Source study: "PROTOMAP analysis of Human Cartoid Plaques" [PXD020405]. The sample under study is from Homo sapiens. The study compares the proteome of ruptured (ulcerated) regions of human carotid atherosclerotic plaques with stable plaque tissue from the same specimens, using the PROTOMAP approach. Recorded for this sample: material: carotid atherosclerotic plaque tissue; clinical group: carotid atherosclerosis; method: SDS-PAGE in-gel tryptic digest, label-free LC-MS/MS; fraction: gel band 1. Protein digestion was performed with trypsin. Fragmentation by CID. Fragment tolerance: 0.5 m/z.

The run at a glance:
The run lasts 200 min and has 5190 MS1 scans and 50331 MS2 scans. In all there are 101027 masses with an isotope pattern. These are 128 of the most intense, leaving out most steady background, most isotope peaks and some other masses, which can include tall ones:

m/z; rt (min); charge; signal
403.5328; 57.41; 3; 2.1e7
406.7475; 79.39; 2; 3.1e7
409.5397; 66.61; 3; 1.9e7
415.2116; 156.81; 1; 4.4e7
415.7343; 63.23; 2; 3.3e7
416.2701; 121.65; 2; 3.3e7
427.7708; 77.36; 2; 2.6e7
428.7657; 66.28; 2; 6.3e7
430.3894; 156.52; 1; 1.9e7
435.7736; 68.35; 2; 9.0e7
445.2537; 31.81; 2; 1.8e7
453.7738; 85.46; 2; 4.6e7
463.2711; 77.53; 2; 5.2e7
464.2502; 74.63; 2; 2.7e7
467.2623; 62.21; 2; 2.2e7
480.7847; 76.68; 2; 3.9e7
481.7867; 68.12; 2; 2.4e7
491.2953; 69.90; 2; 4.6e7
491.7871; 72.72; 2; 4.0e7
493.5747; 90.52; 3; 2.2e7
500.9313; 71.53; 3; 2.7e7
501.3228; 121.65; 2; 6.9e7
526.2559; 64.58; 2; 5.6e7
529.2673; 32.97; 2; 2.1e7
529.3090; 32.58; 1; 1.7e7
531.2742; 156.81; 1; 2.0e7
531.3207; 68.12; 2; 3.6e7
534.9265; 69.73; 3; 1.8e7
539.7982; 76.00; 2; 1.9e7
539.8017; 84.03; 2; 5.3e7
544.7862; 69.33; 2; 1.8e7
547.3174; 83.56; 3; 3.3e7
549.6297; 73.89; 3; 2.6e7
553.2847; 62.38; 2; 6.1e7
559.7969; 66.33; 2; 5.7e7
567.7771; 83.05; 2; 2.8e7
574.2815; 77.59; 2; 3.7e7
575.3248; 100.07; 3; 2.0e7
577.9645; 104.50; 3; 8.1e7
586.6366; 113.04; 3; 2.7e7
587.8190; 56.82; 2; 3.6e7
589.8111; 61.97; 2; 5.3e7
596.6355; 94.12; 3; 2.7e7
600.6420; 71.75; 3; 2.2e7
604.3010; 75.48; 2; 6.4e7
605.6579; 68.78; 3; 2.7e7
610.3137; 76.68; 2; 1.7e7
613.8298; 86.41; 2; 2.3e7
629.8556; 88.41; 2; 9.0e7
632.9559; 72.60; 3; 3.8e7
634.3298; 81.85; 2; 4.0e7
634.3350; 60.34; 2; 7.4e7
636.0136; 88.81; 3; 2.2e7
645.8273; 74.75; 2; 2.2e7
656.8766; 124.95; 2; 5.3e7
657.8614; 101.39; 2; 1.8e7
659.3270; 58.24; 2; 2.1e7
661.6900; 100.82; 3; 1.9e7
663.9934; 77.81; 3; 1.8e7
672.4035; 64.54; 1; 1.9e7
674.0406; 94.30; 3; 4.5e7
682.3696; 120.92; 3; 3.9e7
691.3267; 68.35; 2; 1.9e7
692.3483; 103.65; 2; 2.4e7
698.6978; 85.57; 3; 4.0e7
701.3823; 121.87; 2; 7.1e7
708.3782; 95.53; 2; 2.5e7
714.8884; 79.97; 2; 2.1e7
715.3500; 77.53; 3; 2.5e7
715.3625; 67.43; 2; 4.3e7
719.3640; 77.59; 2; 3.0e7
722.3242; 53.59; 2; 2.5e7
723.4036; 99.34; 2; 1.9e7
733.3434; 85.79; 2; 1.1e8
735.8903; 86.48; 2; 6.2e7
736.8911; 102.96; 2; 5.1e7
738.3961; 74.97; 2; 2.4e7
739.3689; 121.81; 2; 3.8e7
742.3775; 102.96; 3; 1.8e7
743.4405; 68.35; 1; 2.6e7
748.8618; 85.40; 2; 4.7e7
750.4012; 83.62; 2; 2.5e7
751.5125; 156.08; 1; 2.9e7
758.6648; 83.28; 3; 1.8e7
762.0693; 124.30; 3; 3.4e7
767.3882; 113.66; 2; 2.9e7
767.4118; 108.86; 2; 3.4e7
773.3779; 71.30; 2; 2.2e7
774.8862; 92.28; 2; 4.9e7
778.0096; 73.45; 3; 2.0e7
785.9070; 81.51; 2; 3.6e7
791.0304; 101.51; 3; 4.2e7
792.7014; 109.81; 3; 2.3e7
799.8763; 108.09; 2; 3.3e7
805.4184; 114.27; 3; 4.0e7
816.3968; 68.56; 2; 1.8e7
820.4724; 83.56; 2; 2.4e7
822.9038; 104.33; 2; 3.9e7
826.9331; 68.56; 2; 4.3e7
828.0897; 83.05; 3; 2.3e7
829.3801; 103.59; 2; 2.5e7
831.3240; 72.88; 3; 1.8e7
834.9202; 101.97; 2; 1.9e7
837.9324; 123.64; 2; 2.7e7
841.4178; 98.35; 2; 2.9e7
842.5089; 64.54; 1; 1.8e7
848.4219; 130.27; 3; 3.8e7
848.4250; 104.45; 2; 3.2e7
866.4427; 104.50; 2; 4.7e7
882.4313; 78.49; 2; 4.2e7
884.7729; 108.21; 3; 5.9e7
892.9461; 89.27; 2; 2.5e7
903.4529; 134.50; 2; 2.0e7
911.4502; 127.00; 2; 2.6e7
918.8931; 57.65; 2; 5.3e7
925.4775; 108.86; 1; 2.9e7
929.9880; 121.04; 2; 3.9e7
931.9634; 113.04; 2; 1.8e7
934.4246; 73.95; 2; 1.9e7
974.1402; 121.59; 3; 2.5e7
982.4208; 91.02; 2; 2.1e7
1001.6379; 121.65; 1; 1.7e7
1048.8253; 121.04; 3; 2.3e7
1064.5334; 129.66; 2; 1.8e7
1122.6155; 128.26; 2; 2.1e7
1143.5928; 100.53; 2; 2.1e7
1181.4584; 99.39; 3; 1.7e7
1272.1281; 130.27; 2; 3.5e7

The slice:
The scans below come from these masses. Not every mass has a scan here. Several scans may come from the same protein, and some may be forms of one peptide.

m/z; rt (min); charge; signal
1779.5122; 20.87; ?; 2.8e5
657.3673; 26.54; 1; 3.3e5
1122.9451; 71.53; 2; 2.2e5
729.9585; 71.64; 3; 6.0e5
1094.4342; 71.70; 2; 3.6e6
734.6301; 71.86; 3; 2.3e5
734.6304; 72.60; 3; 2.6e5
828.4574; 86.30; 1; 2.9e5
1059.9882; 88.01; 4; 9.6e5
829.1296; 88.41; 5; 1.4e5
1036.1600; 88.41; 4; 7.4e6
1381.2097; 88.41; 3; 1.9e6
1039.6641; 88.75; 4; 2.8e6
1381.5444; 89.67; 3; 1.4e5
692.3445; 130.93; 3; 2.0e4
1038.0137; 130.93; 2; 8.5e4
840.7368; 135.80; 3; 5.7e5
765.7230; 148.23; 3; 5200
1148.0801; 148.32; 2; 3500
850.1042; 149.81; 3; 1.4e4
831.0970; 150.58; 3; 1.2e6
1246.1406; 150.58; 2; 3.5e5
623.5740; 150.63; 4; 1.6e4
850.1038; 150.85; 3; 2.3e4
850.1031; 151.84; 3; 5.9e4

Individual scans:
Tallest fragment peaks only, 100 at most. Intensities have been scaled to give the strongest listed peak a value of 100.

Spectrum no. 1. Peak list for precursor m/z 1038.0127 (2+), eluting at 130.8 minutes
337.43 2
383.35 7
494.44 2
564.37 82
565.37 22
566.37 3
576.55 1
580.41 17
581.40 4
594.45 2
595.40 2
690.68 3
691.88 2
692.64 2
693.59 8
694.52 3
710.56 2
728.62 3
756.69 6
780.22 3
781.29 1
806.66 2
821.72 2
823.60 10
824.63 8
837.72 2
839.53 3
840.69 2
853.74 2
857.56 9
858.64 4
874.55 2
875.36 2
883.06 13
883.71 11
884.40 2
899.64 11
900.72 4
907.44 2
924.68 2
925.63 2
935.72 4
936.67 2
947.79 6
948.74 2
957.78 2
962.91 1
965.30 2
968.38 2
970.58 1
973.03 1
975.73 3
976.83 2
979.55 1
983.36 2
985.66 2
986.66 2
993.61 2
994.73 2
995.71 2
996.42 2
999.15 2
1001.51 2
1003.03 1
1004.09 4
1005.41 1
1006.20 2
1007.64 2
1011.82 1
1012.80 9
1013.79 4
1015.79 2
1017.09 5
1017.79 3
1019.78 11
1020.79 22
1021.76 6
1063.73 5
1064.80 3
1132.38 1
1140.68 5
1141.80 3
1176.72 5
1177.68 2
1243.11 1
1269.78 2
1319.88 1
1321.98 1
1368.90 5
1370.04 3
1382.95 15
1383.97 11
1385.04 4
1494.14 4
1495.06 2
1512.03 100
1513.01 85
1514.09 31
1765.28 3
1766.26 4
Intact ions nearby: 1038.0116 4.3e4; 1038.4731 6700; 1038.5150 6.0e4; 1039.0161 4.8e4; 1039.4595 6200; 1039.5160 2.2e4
Labelled peaks:
564.37 → y5
565.37 → y5 13C
580.41 → b6-H2O
693.59 → y6
694.52 → y6 13C
806.66 → y7
899.64 → b9
900.72 → b9 13C
935.72 → y8
936.67 → y8 13C
1012.80 → b10
1013.79 → b10 13C
1063.73 → y9
1064.80 → y9 13C
1140.68 → b11
1141.80 → b11 13C
1176.72 → y10
1177.68 → y10 13C
1269.78 → b12
1382.95 → b13
1383.97 → b13 13C
1494.14 → b14-H2O
1512.03 → b14
1513.01 → b14 13C
1765.28 → b17
Candidates: {"VPGDQTSTIIQELEPGVEY": "90%"}
From: Tenascin (TNC, P24821)

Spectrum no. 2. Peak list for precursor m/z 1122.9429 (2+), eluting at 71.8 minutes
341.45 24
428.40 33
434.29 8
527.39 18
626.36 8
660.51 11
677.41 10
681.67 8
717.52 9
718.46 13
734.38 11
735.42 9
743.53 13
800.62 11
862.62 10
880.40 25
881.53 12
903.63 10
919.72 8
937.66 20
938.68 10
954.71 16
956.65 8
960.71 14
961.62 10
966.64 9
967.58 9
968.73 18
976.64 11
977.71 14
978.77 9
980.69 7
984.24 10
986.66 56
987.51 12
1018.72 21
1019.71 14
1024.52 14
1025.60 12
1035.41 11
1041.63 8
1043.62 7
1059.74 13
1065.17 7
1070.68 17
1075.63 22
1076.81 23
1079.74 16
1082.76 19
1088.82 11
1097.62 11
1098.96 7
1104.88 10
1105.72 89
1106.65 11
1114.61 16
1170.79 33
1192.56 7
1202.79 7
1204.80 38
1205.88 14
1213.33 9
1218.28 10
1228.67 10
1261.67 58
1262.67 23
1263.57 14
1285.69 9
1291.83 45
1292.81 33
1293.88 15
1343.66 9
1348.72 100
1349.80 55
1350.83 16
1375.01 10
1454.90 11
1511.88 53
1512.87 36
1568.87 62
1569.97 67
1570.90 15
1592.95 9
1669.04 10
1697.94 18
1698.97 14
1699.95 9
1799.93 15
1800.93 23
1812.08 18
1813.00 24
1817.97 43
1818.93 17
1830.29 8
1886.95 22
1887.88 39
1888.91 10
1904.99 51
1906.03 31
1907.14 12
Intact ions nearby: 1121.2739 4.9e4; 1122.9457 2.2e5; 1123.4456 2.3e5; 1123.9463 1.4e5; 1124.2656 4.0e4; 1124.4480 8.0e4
Labelled peaks:
341.45 → y3
428.40 → y4
434.29 → b3
527.39 → y5
660.51 → b5-NH3
677.41 → b5
717.52 → b6-NH3
734.38 → b6
800.62 → y7
880.40 → b7-NH3
881.53 → b7-NH3 13C
956.65 → a8
960.71 → y8
961.62 → y8 13C
966.64 → b8-H2O
967.58 → b8-NH3
986.66 → y17++
1024.52 → b9-NH3
1041.63 → b9
1075.63 → y9
1170.79 → b10
1204.80 → y10
1205.88 → y10 13C
1261.67 → y11
1262.67 → y11 13C
1285.69 → b11
1348.72 → y12
1349.80 → y12 13C
1511.88 → y13
1512.87 → y13 13C
1568.87 → y14
1569.97 → y14 13C
1697.94 → y15
1698.97 → y15 13C
1799.93 → b15-H2O
1800.93 → b15-NH3
1812.08 → y16
1813.00 → y16 13C
1817.97 → b15
1818.93 → b15 13C
1886.95 → b16-H2O
1887.88 → b16-NH3
1888.91 → b16-NH3 13C
1904.99 → b16
1906.03 → b16 13C
Candidates: {"C(cam)IC(cam)NEGYSGEDC(cam)SE(cam)VSPPK": "45%", "C(cam)IC(cam)NEGYSGED(cam)C(cam)SEVSPPK": "25%", "C(cam)IC(cam)NEGYSGE(cam)DC(cam)SEVSPPK": "5%"}
Positional isomers that this scan does not fully resolve.
From: Tenascin (TNC, P24821), if the peptide is right

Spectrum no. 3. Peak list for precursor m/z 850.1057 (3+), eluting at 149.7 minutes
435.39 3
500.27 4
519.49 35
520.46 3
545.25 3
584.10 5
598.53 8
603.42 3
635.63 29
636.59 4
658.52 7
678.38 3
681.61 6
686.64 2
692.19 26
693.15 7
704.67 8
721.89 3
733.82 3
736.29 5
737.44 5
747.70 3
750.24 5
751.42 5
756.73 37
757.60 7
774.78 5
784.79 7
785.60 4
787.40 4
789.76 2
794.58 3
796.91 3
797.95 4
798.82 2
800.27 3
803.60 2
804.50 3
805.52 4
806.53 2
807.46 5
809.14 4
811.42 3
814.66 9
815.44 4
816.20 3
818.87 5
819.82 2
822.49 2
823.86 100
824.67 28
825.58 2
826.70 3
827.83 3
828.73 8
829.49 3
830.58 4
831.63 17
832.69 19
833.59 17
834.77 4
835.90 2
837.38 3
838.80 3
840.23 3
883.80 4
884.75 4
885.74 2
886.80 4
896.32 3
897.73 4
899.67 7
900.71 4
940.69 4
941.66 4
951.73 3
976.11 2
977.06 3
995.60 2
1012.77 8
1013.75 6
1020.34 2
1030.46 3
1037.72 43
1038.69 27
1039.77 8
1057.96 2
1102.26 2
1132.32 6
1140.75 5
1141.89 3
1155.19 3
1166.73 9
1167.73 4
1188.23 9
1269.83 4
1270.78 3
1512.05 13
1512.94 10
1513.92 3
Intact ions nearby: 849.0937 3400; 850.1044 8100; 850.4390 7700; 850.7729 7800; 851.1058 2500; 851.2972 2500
Against scan 1, the neutral mass is about 473.28 Da heavier. Shared peaks include scan 1's b9, b10, b11, b12 and b14. Shifted by that mass: scan 1's y5 to 1037.72 (y8 here), y6 to 1166.73 (y9 here).
Labelled peaks:
435.39 → y3
519.49 → y8++
598.53 → y4 or b6
635.63 → b12++
692.19 → b13++
756.73 → b14++
899.67 → b9
900.71 → b9 13C
940.69 → y7
1012.77 → b10
1013.75 → b10 13C
1037.72 → y8
1038.69 → y8 13C
1140.75 → b11
1141.89 → b11 13C
1166.73 → y9
1167.73 → y9 13C
1269.83 → b12
1270.78 → b12 13C
1512.05 → b14
1512.94 → b14 13C
Candidates: {"VPGDQTSTIIQELEPGVE(cam)YFIR": "70%"}
From: Tenascin (TNC, P24821), if the peptide is right

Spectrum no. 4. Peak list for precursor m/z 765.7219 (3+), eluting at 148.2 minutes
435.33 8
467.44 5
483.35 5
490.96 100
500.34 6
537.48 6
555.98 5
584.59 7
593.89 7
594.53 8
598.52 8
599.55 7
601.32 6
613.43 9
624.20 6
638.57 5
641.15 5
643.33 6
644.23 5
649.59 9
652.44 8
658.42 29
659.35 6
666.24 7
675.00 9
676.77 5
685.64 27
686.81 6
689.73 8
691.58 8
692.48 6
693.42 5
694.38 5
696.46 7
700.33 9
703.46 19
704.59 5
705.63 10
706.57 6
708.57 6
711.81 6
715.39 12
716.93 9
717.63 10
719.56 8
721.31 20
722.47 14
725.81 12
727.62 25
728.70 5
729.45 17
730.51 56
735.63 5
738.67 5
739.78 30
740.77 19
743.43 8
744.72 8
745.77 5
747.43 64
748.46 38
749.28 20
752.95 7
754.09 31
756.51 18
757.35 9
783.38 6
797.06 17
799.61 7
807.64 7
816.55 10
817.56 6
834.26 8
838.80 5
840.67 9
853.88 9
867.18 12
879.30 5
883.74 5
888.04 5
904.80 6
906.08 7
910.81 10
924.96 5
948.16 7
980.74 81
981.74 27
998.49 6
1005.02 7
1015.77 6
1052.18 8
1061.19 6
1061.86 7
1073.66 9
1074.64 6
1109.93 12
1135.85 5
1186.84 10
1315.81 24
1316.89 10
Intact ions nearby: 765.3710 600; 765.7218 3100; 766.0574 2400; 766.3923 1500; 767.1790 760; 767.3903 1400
Labelled peaks:
435.33 → y3
490.96 → y8++
598.52 → y4
649.59 → b12-H2O++
658.42 → b12++
703.46 → b7
704.59 → b7 13C
727.62 → y5
728.70 → y5 13C
797.06 → y13++
799.61 → b8-NH3
816.55 → b8
817.56 → b8 13C
840.67 → b16-H2O++
853.88 → y14++
883.74 → y7
980.74 → y8
981.74 → y8 13C
1073.66 → b10
1074.64 → b10 13C
1109.93 → y9
1186.84 → b11
1315.81 → b12
1316.89 → b12 13C
Candidates: {"GDQTSTIIQELEPGVEYFIR": "99%"}
From: Tenascin (TNC, P24821)

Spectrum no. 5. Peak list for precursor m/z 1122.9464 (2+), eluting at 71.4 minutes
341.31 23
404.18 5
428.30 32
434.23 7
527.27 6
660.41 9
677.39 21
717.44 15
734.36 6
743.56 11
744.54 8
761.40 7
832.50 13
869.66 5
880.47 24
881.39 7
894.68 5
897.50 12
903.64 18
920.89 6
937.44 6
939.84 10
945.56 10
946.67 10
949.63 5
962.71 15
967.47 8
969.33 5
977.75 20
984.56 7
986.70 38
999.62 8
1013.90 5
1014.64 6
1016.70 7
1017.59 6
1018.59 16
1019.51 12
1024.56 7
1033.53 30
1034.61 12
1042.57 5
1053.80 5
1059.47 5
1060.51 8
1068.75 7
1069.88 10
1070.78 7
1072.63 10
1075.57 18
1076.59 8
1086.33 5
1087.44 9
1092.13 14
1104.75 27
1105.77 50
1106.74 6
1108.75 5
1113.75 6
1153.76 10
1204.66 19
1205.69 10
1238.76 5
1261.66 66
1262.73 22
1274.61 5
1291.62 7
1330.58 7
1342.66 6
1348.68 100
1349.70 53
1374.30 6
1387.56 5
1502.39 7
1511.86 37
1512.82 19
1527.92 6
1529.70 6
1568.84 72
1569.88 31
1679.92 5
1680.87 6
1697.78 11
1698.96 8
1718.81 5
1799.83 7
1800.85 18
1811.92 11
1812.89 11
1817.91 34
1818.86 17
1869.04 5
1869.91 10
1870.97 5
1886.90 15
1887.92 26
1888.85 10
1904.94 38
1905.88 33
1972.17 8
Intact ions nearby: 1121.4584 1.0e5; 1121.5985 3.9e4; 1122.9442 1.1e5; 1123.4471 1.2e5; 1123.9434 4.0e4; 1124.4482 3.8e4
Labelled peaks:
341.31 → y3
428.30 → y4
434.23 → b3
527.27 → y5
660.41 → b5-NH3
677.39 → b5
717.44 → b6-NH3
734.36 → b6
743.56 → y7
869.66 → a7
880.47 → b7-NH3
881.39 → b7-NH3 13C
897.50 → b7
903.64 → y8
967.47 → b8-NH3
977.75 → y17-H2O++
984.56 → b8
986.70 → y17++
1024.56 → b9-NH3
1075.57 → y9
1076.59 → y9 13C
1204.66 → y10
1205.69 → y10 13C
1261.66 → y11
1262.73 → y11 13C
1330.58 → y12-H2O
1342.66 → b11
1348.68 → y12
1349.70 → y12 13C
1511.86 → y13
1512.82 → y13 13C
1568.84 → y14
1569.88 → y14 13C
1679.92 → y15-H2O
1680.87 → y15-NH3
1697.78 → y15
1698.96 → y15 13C
1718.81 → b14
1799.83 → b15-H2O
1800.85 → b15-NH3
1811.92 → y16
1812.89 → y16 13C
1817.91 → b15
1818.86 → b15 13C
1886.90 → b16-H2O
1887.92 → b16-NH3
1888.85 → b16-NH3 13C
1904.94 → b16
1905.88 → b16 13C
Candidates: {"C(cam)IC(cam)NEGYSGED(cam)C(cam)SEVSPPK": "50%", "C(cam)IC(cam)NEGYSGE(cam)DC(cam)SEVSPPK": "25%"}
Positional isomers that this scan does not fully resolve.
From: Tenascin (TNC, P24821), if the peptide is right

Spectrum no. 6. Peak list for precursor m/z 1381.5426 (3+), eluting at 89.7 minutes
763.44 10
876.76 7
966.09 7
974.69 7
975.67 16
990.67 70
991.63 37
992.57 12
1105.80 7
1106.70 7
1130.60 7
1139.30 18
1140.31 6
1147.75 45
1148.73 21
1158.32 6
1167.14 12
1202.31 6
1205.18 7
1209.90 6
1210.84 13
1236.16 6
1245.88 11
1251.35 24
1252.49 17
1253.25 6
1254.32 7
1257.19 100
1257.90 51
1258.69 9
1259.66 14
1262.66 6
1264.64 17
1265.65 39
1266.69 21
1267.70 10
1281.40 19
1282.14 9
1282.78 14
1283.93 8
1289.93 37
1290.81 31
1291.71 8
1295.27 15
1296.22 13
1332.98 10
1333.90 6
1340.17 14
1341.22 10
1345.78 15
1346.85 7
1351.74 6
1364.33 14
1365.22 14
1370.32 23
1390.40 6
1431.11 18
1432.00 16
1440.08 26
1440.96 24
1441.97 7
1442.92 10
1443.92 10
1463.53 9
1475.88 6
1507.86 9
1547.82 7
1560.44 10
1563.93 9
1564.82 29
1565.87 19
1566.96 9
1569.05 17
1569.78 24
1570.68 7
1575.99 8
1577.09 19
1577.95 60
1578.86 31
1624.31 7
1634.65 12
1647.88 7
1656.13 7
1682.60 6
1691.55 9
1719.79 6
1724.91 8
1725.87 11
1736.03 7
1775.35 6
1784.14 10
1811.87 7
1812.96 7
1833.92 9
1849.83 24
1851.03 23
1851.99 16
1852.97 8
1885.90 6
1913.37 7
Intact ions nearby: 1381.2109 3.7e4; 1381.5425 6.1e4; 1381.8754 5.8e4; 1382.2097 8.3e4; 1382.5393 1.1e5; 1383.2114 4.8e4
Labelled peaks:
763.44 → y7
990.67 → y9
991.63 → y9 13C
1130.60 → b9
1147.75 → y20++
1205.18 → y21++
1257.19 → y33+++
1259.66 → b10
1265.65 → y11
1266.69 → y11 13C
1289.93 → b22++ or y23++
1442.92 → y26++
1564.82 → y14
1565.87 → y14 13C
1575.99 → y28++
1577.09 → b27++
1724.91 → y15
1725.87 → y15 13C
1811.87 → y16
1812.96 → y16 13C
1849.83 → b16
1851.03 → b16 13C
Candidates: {"C(cam)VDGQC(cam)IC(cam)HEGFTGLDC(cam)GQHSC(cam)PSDC(cam)N(deam)NLGQC(cam)VSGR": "80%", "C(cam)VDGQC(cam)IC(cam)HEGFTGLDC(cam)GQHSC(cam)PSDC(cam)NN(deam)LGQC(cam)VSGR": "5%"}
Positional isomers that this scan does not fully resolve.
From: Tenascin (TNC, P24821)

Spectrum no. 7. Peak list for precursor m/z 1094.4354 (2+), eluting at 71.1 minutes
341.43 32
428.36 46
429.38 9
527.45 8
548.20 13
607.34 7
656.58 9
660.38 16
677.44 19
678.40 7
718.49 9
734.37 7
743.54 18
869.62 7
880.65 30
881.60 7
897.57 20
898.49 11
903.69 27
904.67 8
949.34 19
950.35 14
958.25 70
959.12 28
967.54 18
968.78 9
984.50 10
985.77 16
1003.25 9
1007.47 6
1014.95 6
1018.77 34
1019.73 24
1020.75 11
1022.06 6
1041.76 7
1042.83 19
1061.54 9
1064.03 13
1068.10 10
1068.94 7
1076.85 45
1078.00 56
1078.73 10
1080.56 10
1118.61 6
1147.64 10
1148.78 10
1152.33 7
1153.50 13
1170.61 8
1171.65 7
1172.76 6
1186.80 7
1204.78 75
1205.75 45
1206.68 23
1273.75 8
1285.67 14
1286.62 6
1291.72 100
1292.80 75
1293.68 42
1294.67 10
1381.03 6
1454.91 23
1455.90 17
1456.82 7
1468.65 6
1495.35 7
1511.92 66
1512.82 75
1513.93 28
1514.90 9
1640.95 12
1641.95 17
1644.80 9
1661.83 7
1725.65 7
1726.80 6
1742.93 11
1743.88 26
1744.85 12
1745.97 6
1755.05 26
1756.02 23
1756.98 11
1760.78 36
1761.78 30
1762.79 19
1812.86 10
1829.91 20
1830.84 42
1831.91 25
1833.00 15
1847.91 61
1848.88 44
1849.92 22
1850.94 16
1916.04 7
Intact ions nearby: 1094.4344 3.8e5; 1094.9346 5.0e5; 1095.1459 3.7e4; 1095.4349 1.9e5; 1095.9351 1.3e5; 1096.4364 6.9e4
Labelled peaks:
341.43 → y3
428.36 → y4
429.38 → y4 13C
527.45 → y5
548.20 → b4
656.58 → y6
660.38 → b5-NH3
677.44 → b5
678.40 → b5 13C
734.37 → b6
743.54 → y7
869.62 → a7
880.65 → b7-NH3
881.60 → b7-NH3 13C
897.57 → b7
898.49 → b7 13C
903.69 → y8
904.67 → y8 13C
958.25 → y17++
967.54 → b8-NH3
984.50 → b8
1018.77 → y9
1019.73 → y9 13C
1041.76 → b9
1147.64 → y10
1153.50 → b10-NH3
1170.61 → b10
1171.65 → b10 13C
1186.80 → y11-H2O
1204.78 → y11
1205.75 → y11 13C
1273.75 → y12-H2O
1285.67 → b11
1286.62 → b11 13C
1291.72 → y12
1292.80 → y12 13C
1454.91 → y13
1455.90 → y13 13C
1511.92 → y14
1512.82 → y14 13C
1640.95 → y15
1644.80 → b14-NH3
1661.83 → b14
1742.93 → b15-H2O
1743.88 → b15-NH3
1744.85 → b15-NH3 13C
1755.05 → y16
1756.02 → y16 13C
1760.78 → b15
1761.78 → b15 13C
1829.91 → b16-H2O
1830.84 → b16-NH3
1831.91 → b16-NH3 13C
1847.91 → b16
1848.88 → b16 13C
Candidates: {"C(cam)IC(cam)NEGYSGEDC(cam)SEVSPPK": "99%"}
From: Tenascin (TNC, P24821)

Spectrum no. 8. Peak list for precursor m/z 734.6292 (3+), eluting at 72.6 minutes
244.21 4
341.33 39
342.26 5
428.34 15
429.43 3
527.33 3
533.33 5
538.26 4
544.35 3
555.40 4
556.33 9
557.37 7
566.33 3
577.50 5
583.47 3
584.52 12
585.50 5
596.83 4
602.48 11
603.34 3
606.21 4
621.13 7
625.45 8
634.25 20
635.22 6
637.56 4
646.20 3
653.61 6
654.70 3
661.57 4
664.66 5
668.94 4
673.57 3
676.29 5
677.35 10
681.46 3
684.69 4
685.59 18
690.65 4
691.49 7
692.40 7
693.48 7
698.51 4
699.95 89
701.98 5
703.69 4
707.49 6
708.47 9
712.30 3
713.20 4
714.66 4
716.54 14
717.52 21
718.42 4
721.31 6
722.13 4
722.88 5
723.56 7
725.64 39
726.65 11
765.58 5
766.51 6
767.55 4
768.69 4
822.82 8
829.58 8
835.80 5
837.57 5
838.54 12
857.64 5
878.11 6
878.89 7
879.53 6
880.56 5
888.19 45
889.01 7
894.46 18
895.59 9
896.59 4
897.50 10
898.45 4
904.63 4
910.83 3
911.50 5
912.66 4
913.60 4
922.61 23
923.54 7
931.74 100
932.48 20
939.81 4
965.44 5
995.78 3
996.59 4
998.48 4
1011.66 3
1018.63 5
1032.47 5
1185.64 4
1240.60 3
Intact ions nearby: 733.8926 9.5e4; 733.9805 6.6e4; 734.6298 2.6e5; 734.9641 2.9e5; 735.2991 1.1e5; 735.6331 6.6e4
Compared with scan 7, this peptide measures about 14.01 Da heavier. The peaks in common include scan 7's y3, y4 and y5. Moved by the same mass: that scan's b8 to 998.48.
Labelled peaks:
244.21 → y2
341.33 → y3
428.34 → y4
429.43 → y4 13C
527.33 → y5
829.58 → b14-H2O++
838.54 → b14++
888.19 → b15++
894.46 → b7-NH3
895.59 → b7-NH3 13C
922.61 → b16-H2O++
931.74 → b16++
998.48 → b8
Candidates: {"C(cam)IC(pam)NEGYSGEDC(cam)SEVSPPK": "65%"}
From: Tenascin (TNC, P24821), if the peptide is right

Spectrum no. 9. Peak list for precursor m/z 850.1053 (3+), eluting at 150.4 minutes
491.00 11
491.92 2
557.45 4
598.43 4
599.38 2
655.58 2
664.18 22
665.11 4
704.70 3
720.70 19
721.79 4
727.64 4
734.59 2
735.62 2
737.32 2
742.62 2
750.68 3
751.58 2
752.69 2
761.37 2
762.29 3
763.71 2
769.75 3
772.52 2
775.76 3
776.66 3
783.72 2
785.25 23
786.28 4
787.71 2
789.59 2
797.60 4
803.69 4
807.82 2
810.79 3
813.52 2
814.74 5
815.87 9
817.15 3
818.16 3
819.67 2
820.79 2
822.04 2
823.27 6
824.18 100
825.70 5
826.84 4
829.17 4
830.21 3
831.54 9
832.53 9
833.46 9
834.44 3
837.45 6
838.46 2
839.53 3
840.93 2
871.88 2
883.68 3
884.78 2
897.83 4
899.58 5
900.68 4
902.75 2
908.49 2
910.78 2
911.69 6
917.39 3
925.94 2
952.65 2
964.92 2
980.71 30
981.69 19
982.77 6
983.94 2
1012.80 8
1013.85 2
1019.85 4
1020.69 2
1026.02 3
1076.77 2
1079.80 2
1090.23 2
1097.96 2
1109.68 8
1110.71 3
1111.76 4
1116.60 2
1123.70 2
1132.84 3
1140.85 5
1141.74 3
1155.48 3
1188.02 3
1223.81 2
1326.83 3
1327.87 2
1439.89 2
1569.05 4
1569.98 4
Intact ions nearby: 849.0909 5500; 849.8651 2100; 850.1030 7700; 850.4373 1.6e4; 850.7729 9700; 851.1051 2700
Relative to scan 4, this peptide measures about 253.15 Da heavier. The peaks in common include that scan's y5, y7, y8, y8++ and y9. Shifted by that mass, divided by the ion's charge: scan 4's b10 to 1326.83 (b12 here), b11 to 1439.89 (b13 here), b12 to 1569.05 (b14 here), b12++ to 785.25 (b14++ here).
Labelled peaks:
491.00 → y8++
664.18 → b12++
720.70 → b13++
727.64 → y5
785.25 → b14++
825.70 → y13++
833.46 → b15++
883.68 → y7
899.58 → b9
900.68 → b9 13C
980.71 → y8
981.69 → y8 13C
1012.80 → b10
1013.85 → b10 13C
1109.68 → y9
1110.71 → y9 13C
1140.85 → b11
1141.74 → b11 13C
1326.83 → b12
1327.87 → b12 13C
1439.89 → b13
1569.05 → b14
1569.98 → b14 13C
Candidates: {"VPGDQTSTIIQE(cam)LEPGVEYFIR": "85%"}
From: Tenascin (TNC, P24821)

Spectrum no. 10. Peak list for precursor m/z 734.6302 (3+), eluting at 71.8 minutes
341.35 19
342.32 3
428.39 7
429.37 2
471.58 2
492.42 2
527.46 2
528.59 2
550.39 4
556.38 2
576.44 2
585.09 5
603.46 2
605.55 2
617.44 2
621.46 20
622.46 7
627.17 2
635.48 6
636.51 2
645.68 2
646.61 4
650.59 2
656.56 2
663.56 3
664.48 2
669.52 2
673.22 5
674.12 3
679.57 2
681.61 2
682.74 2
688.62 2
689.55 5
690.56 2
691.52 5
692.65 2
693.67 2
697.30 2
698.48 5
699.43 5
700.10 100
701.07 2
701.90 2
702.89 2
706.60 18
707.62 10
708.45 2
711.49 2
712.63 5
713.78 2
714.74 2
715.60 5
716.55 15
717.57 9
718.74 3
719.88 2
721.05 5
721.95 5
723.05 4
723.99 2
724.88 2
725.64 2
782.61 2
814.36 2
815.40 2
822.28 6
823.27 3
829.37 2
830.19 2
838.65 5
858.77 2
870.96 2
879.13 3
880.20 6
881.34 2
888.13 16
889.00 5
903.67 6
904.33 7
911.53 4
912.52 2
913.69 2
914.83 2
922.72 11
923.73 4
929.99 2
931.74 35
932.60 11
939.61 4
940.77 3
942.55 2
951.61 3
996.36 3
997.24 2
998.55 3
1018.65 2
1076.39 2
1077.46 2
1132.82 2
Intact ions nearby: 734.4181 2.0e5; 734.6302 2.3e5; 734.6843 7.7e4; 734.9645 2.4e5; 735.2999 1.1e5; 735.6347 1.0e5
Labelled peaks:
341.35 → y3
428.39 → y4
429.37 → y4 13C
691.52 → b5
692.65 → b5 13C
888.13 → b15++
903.67 → y8
911.53 → b7
912.52 → b7 13C
922.72 → b16-H2O++
931.74 → b16++
998.55 → b8
1018.65 → y9
Candidates: {"C(cam)IC(pam)NEGYSGEDC(cam)SEVSPPK": "35%"}
From: Tenascin (TNC, P24821), if the peptide is right

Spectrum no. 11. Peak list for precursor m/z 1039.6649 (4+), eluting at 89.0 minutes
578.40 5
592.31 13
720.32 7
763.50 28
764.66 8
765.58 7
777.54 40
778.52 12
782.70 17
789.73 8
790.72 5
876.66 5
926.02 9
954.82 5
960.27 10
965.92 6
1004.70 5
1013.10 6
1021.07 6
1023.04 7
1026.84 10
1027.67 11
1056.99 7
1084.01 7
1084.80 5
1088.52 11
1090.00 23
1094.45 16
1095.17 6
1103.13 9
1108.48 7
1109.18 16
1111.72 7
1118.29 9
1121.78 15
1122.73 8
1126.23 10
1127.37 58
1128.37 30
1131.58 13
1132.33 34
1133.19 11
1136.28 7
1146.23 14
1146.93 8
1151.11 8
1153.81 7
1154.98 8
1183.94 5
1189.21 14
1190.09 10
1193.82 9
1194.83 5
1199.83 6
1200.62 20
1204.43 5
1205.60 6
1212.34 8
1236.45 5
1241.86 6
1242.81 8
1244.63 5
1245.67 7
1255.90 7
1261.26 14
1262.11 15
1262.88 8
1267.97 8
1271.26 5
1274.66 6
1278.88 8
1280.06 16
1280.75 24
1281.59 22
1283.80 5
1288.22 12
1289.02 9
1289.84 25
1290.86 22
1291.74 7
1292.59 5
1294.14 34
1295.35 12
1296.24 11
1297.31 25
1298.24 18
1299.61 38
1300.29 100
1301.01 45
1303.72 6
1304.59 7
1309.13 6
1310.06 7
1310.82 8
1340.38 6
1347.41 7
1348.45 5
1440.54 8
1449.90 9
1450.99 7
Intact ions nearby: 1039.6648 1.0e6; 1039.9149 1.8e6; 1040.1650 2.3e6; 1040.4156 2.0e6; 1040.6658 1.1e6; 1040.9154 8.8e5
Labelled peaks:
592.31 → y5
777.54 → y7
778.52 → y7 13C
960.27 → b25+++
1127.37 → b29+++
1146.23 → b30+++ or y30+++
1267.97 → y22++
1280.06 → b33+++
1289.84 → b22++
1299.61 → y34+++
Candidates: {"C(cam)VDGQC(cam)IC(cam)HEGFTGLDC(cam)GQHSC(cam)PSDC(cam)NNLGQC(pam)VSGR": "70%"}
From: Tenascin (TNC, P24821), if the peptide is right

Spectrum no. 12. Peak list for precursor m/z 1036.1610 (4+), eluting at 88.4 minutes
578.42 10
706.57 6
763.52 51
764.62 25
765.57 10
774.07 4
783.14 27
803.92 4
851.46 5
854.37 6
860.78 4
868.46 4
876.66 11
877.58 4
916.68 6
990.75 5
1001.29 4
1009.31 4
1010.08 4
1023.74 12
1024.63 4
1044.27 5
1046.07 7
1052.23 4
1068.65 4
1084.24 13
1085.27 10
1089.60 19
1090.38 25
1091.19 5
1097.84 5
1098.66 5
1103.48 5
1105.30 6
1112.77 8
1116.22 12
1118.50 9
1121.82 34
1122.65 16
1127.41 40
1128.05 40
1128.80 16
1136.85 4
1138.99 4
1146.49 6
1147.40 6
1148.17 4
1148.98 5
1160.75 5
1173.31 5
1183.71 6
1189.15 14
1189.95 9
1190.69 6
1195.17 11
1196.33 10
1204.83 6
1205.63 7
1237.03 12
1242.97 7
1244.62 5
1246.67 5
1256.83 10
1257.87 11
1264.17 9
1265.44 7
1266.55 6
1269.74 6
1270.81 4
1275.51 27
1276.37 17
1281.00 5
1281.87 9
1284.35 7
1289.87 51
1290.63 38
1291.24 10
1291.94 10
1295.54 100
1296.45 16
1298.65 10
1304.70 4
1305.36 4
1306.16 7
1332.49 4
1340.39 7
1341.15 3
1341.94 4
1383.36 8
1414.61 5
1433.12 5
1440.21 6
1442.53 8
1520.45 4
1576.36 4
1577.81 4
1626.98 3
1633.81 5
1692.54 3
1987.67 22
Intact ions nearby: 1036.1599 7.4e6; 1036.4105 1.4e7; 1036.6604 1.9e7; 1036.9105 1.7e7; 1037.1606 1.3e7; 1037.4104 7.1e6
Labelled peaks:
578.42 → y5
763.52 → y7
764.62 → y7 13C
783.14 → b13++
876.66 → y8
877.58 → y8 13C
1127.41 → b29+++
1195.17 → y31+++
1256.83 → y33+++
1275.51 → b33+++
1289.87 → y23++ or b22++
1633.81 → b28++
Candidates: {"C(cam)VDGQC(cam)IC(cam)HEGFTGLDC(cam)GQHSC(cam)PSDC(cam)NNLGQC(cam)VSGR": "98%"}
From: Tenascin (TNC, P24821)

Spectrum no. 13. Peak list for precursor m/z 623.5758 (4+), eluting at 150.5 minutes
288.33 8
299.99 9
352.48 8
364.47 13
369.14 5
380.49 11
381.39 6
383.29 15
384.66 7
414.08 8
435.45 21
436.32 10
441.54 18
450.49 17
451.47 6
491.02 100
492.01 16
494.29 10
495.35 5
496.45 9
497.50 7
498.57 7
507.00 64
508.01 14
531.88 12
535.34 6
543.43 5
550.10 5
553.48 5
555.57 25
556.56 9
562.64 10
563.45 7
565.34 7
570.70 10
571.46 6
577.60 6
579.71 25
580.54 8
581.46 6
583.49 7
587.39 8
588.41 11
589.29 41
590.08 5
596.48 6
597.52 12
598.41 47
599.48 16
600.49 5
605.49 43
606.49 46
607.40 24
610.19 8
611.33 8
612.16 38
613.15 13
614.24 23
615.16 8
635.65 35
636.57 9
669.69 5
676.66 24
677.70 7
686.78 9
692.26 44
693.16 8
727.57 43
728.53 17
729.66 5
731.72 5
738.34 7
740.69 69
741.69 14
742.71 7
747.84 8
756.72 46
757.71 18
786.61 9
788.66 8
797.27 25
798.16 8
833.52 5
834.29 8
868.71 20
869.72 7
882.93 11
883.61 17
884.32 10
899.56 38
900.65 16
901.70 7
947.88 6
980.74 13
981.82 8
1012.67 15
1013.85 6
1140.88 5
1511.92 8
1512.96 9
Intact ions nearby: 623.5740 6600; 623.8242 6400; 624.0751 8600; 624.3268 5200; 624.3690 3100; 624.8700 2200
Compared with scan 9, the neutral mass is about 57.02 Da lighter. The peaks in common include that scan's b9, b10, y5, y7, y8 and y8++. Shifted by that mass, divided by the ion's charge: scan 9's b12++ to 635.65, b13++ to 692.26, b14 to 1511.92, b14++ to 756.72, y13++ to 797.27.
Labelled peaks:
288.33 → y2
299.99 → y4++ or b6++
364.47 → y5++
369.14 → b4
414.08 → y6++
435.45 → y3
450.49 → b9++
491.02 → y8++
507.00 → b10++
555.57 → y9++
598.41 → y4 or b6
612.16 → y10++
635.65 → b12++
676.66 → y11++
692.26 → b13++
727.57 → y5
728.53 → y5 13C
740.69 → y12++
756.72 → b14++
786.61 → b8
797.27 → y13++
833.52 → b16++
882.93 → b17++
883.61 → y7
899.56 → b9
900.65 → b9 13C
980.74 → y8
981.82 → y8 13C
1012.67 → b10
1013.85 → b10 13C
1511.92 → b14
1512.96 → b14 13C
Candidates: {"VPGDQTSTIIQELEPGVEYFIR": "99%"}
From: Tenascin (TNC, P24821)

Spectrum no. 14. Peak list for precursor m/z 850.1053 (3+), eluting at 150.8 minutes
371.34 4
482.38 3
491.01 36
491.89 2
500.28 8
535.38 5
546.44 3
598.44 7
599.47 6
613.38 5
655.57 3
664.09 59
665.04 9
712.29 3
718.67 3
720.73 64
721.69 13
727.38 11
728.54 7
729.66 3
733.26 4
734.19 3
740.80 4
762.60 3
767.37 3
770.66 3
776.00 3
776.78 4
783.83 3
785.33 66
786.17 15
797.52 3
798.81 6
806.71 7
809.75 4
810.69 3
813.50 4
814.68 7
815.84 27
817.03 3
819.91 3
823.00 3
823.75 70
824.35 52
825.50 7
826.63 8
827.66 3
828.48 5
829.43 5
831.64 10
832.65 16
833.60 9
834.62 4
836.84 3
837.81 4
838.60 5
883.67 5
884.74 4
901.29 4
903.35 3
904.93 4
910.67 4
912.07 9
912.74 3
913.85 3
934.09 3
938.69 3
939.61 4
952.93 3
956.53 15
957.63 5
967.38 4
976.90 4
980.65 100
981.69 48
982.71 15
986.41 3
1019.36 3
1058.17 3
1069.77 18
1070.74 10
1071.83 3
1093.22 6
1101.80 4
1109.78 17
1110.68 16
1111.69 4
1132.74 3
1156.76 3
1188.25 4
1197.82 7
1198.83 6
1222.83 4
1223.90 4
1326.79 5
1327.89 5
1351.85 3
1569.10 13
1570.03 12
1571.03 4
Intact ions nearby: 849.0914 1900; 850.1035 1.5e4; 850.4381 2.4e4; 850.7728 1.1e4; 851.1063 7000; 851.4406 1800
Labelled peaks:
491.01 → y8++
598.44 → y4
664.09 → b12++
720.73 → b13++
727.38 → y5
785.33 → b14++
826.63 → y6
827.66 → y6 13C
883.67 → y7
956.53 → b9
957.63 → b9 13C
980.65 → y8
981.69 → y8 13C
1069.77 → b10
1070.74 → b10 13C
1109.78 → y9
1197.82 → b11
1198.83 → b11 13C
1222.83 → y10
1223.90 → y10 13C
1326.79 → b12
1351.85 → y11
1569.10 → b14
1570.03 → b14 13C
Candidates: {"(cam)-VPGDQTSTIIQELEPGVEYFIR": "45%", "VPGD(cam)QTSTIIQELEPGVEYFIR": "25%"}
Positional isomers that this scan does not fully resolve.
From: Tenascin (TNC, P24821), if the peptide is right

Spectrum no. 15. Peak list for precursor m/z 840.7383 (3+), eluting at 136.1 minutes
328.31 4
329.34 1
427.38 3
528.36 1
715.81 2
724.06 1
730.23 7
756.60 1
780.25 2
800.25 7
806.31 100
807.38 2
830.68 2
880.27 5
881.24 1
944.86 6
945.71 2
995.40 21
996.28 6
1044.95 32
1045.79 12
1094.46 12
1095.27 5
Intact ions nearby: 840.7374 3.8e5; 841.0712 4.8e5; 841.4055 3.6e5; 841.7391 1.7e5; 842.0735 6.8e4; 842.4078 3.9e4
Labelled peaks:
328.31 → b3
427.38 → b4
528.36 → b5
756.60 → b7
Candidates: {"DLVVTEVTEETVNLAWD(cam)NEMR": "10%", "DLVVTEVTEETVNLAWDNE(cam)MR": "10%", "DLVVTEVTEETVNLAWDNEM(cam)R": "5%"}
Positional isomers that this scan does not fully resolve.
From: Tenascin (TNC, P24821), if the peptide is right

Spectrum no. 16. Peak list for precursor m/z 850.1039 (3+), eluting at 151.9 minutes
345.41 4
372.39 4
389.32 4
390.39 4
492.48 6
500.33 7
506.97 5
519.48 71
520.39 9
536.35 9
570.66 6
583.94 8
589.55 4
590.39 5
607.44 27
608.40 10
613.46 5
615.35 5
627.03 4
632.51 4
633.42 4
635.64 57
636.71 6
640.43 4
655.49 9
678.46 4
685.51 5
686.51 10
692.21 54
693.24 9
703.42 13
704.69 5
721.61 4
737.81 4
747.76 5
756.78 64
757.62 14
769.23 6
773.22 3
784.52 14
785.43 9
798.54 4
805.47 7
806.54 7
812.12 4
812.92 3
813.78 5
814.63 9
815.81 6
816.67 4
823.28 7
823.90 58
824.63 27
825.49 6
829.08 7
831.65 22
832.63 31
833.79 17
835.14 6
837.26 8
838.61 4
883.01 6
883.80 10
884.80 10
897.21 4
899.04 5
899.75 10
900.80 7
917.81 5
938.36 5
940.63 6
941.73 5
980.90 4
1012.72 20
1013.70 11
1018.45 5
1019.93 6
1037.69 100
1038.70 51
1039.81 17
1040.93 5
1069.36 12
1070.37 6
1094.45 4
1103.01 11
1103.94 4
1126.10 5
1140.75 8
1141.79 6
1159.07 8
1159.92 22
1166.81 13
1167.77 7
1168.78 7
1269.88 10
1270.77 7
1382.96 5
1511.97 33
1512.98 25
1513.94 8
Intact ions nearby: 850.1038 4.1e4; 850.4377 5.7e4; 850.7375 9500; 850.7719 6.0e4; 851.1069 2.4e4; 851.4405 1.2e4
Labelled peaks: -
Candidates: no reliable match

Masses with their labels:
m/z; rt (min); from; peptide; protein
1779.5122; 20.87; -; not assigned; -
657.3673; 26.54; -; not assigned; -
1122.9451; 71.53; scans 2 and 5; C(cam)IC(cam)NEGYSGED(cam)C(cam)SEVSPPK (uncertain); TNC, if the peptide is right
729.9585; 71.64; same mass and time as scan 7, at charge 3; C(cam)IC(cam)NEGYSGEDC(cam)SEVSPPK; TNC
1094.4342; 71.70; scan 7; C(cam)IC(cam)NEGYSGEDC(cam)SEVSPPK; TNC
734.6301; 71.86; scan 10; C(cam)IC(pam)NEGYSGEDC(cam)SEVSPPK (only a guess); TNC, if the peptide is right
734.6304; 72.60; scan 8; C(cam)IC(pam)NEGYSGEDC(cam)SEVSPPK (uncertain); TNC, if the peptide is right
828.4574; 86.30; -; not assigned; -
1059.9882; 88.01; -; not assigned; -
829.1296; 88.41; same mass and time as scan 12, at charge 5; C(cam)VDGQC(cam)IC(cam)HEGFTGLDC(cam)GQHSC(cam)PSDC(cam)NNLGQC(cam)VSGR; TNC
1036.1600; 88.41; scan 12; C(cam)VDGQC(cam)IC(cam)HEGFTGLDC(cam)GQHSC(cam)PSDC(cam)NNLGQC(cam)VSGR; TNC
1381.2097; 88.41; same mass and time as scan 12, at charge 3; C(cam)VDGQC(cam)IC(cam)HEGFTGLDC(cam)GQHSC(cam)PSDC(cam)NNLGQC(cam)VSGR; TNC
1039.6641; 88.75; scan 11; C(cam)VDGQC(cam)IC(cam)HEGFTGLDC(cam)GQHSC(cam)PSDC(cam)NNLGQC(pam)VSGR (uncertain); TNC, if the peptide is right
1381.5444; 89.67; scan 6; C(cam)VDGQC(cam)IC(cam)HEGFTGLDC(cam)GQHSC(cam)PSDC(cam)N(deam)NLGQC(cam)VSGR (site uncertain); TNC
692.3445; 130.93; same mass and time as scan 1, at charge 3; VPGDQTSTIIQELEPGVEY; TNC
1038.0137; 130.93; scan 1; VPGDQTSTIIQELEPGVEY; TNC
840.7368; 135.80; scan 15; DLVVTEVTEETVNLAWD(cam)NEMR (only a guess); TNC, if the peptide is right
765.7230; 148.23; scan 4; GDQTSTIIQELEPGVEYFIR; TNC
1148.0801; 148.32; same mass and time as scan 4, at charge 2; GDQTSTIIQELEPGVEYFIR; TNC
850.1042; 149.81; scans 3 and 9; VPGDQTSTIIQE(cam)LEPGVEYFIR; TNC
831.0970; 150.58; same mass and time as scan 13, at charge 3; VPGDQTSTIIQELEPGVEYFIR; TNC
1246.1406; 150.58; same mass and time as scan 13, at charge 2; VPGDQTSTIIQELEPGVEYFIR; TNC
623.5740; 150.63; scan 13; VPGDQTSTIIQELEPGVEYFIR; TNC
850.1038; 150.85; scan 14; (cam)-VPGDQTSTIIQELEPGVEYFIR (only a guess); TNC, if the peptide is right
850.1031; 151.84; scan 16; not assigned; -

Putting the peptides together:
- Scans 1, 4, 6, 7, 9, 12 and 13: 5 peptides of Tenascin (TNC, P24821). These scans cover residues 573-627 and 670-691 of its 2201 residues. Scans 2, 3, 5, 8, 10, 11, 14 and 15 may belong here too.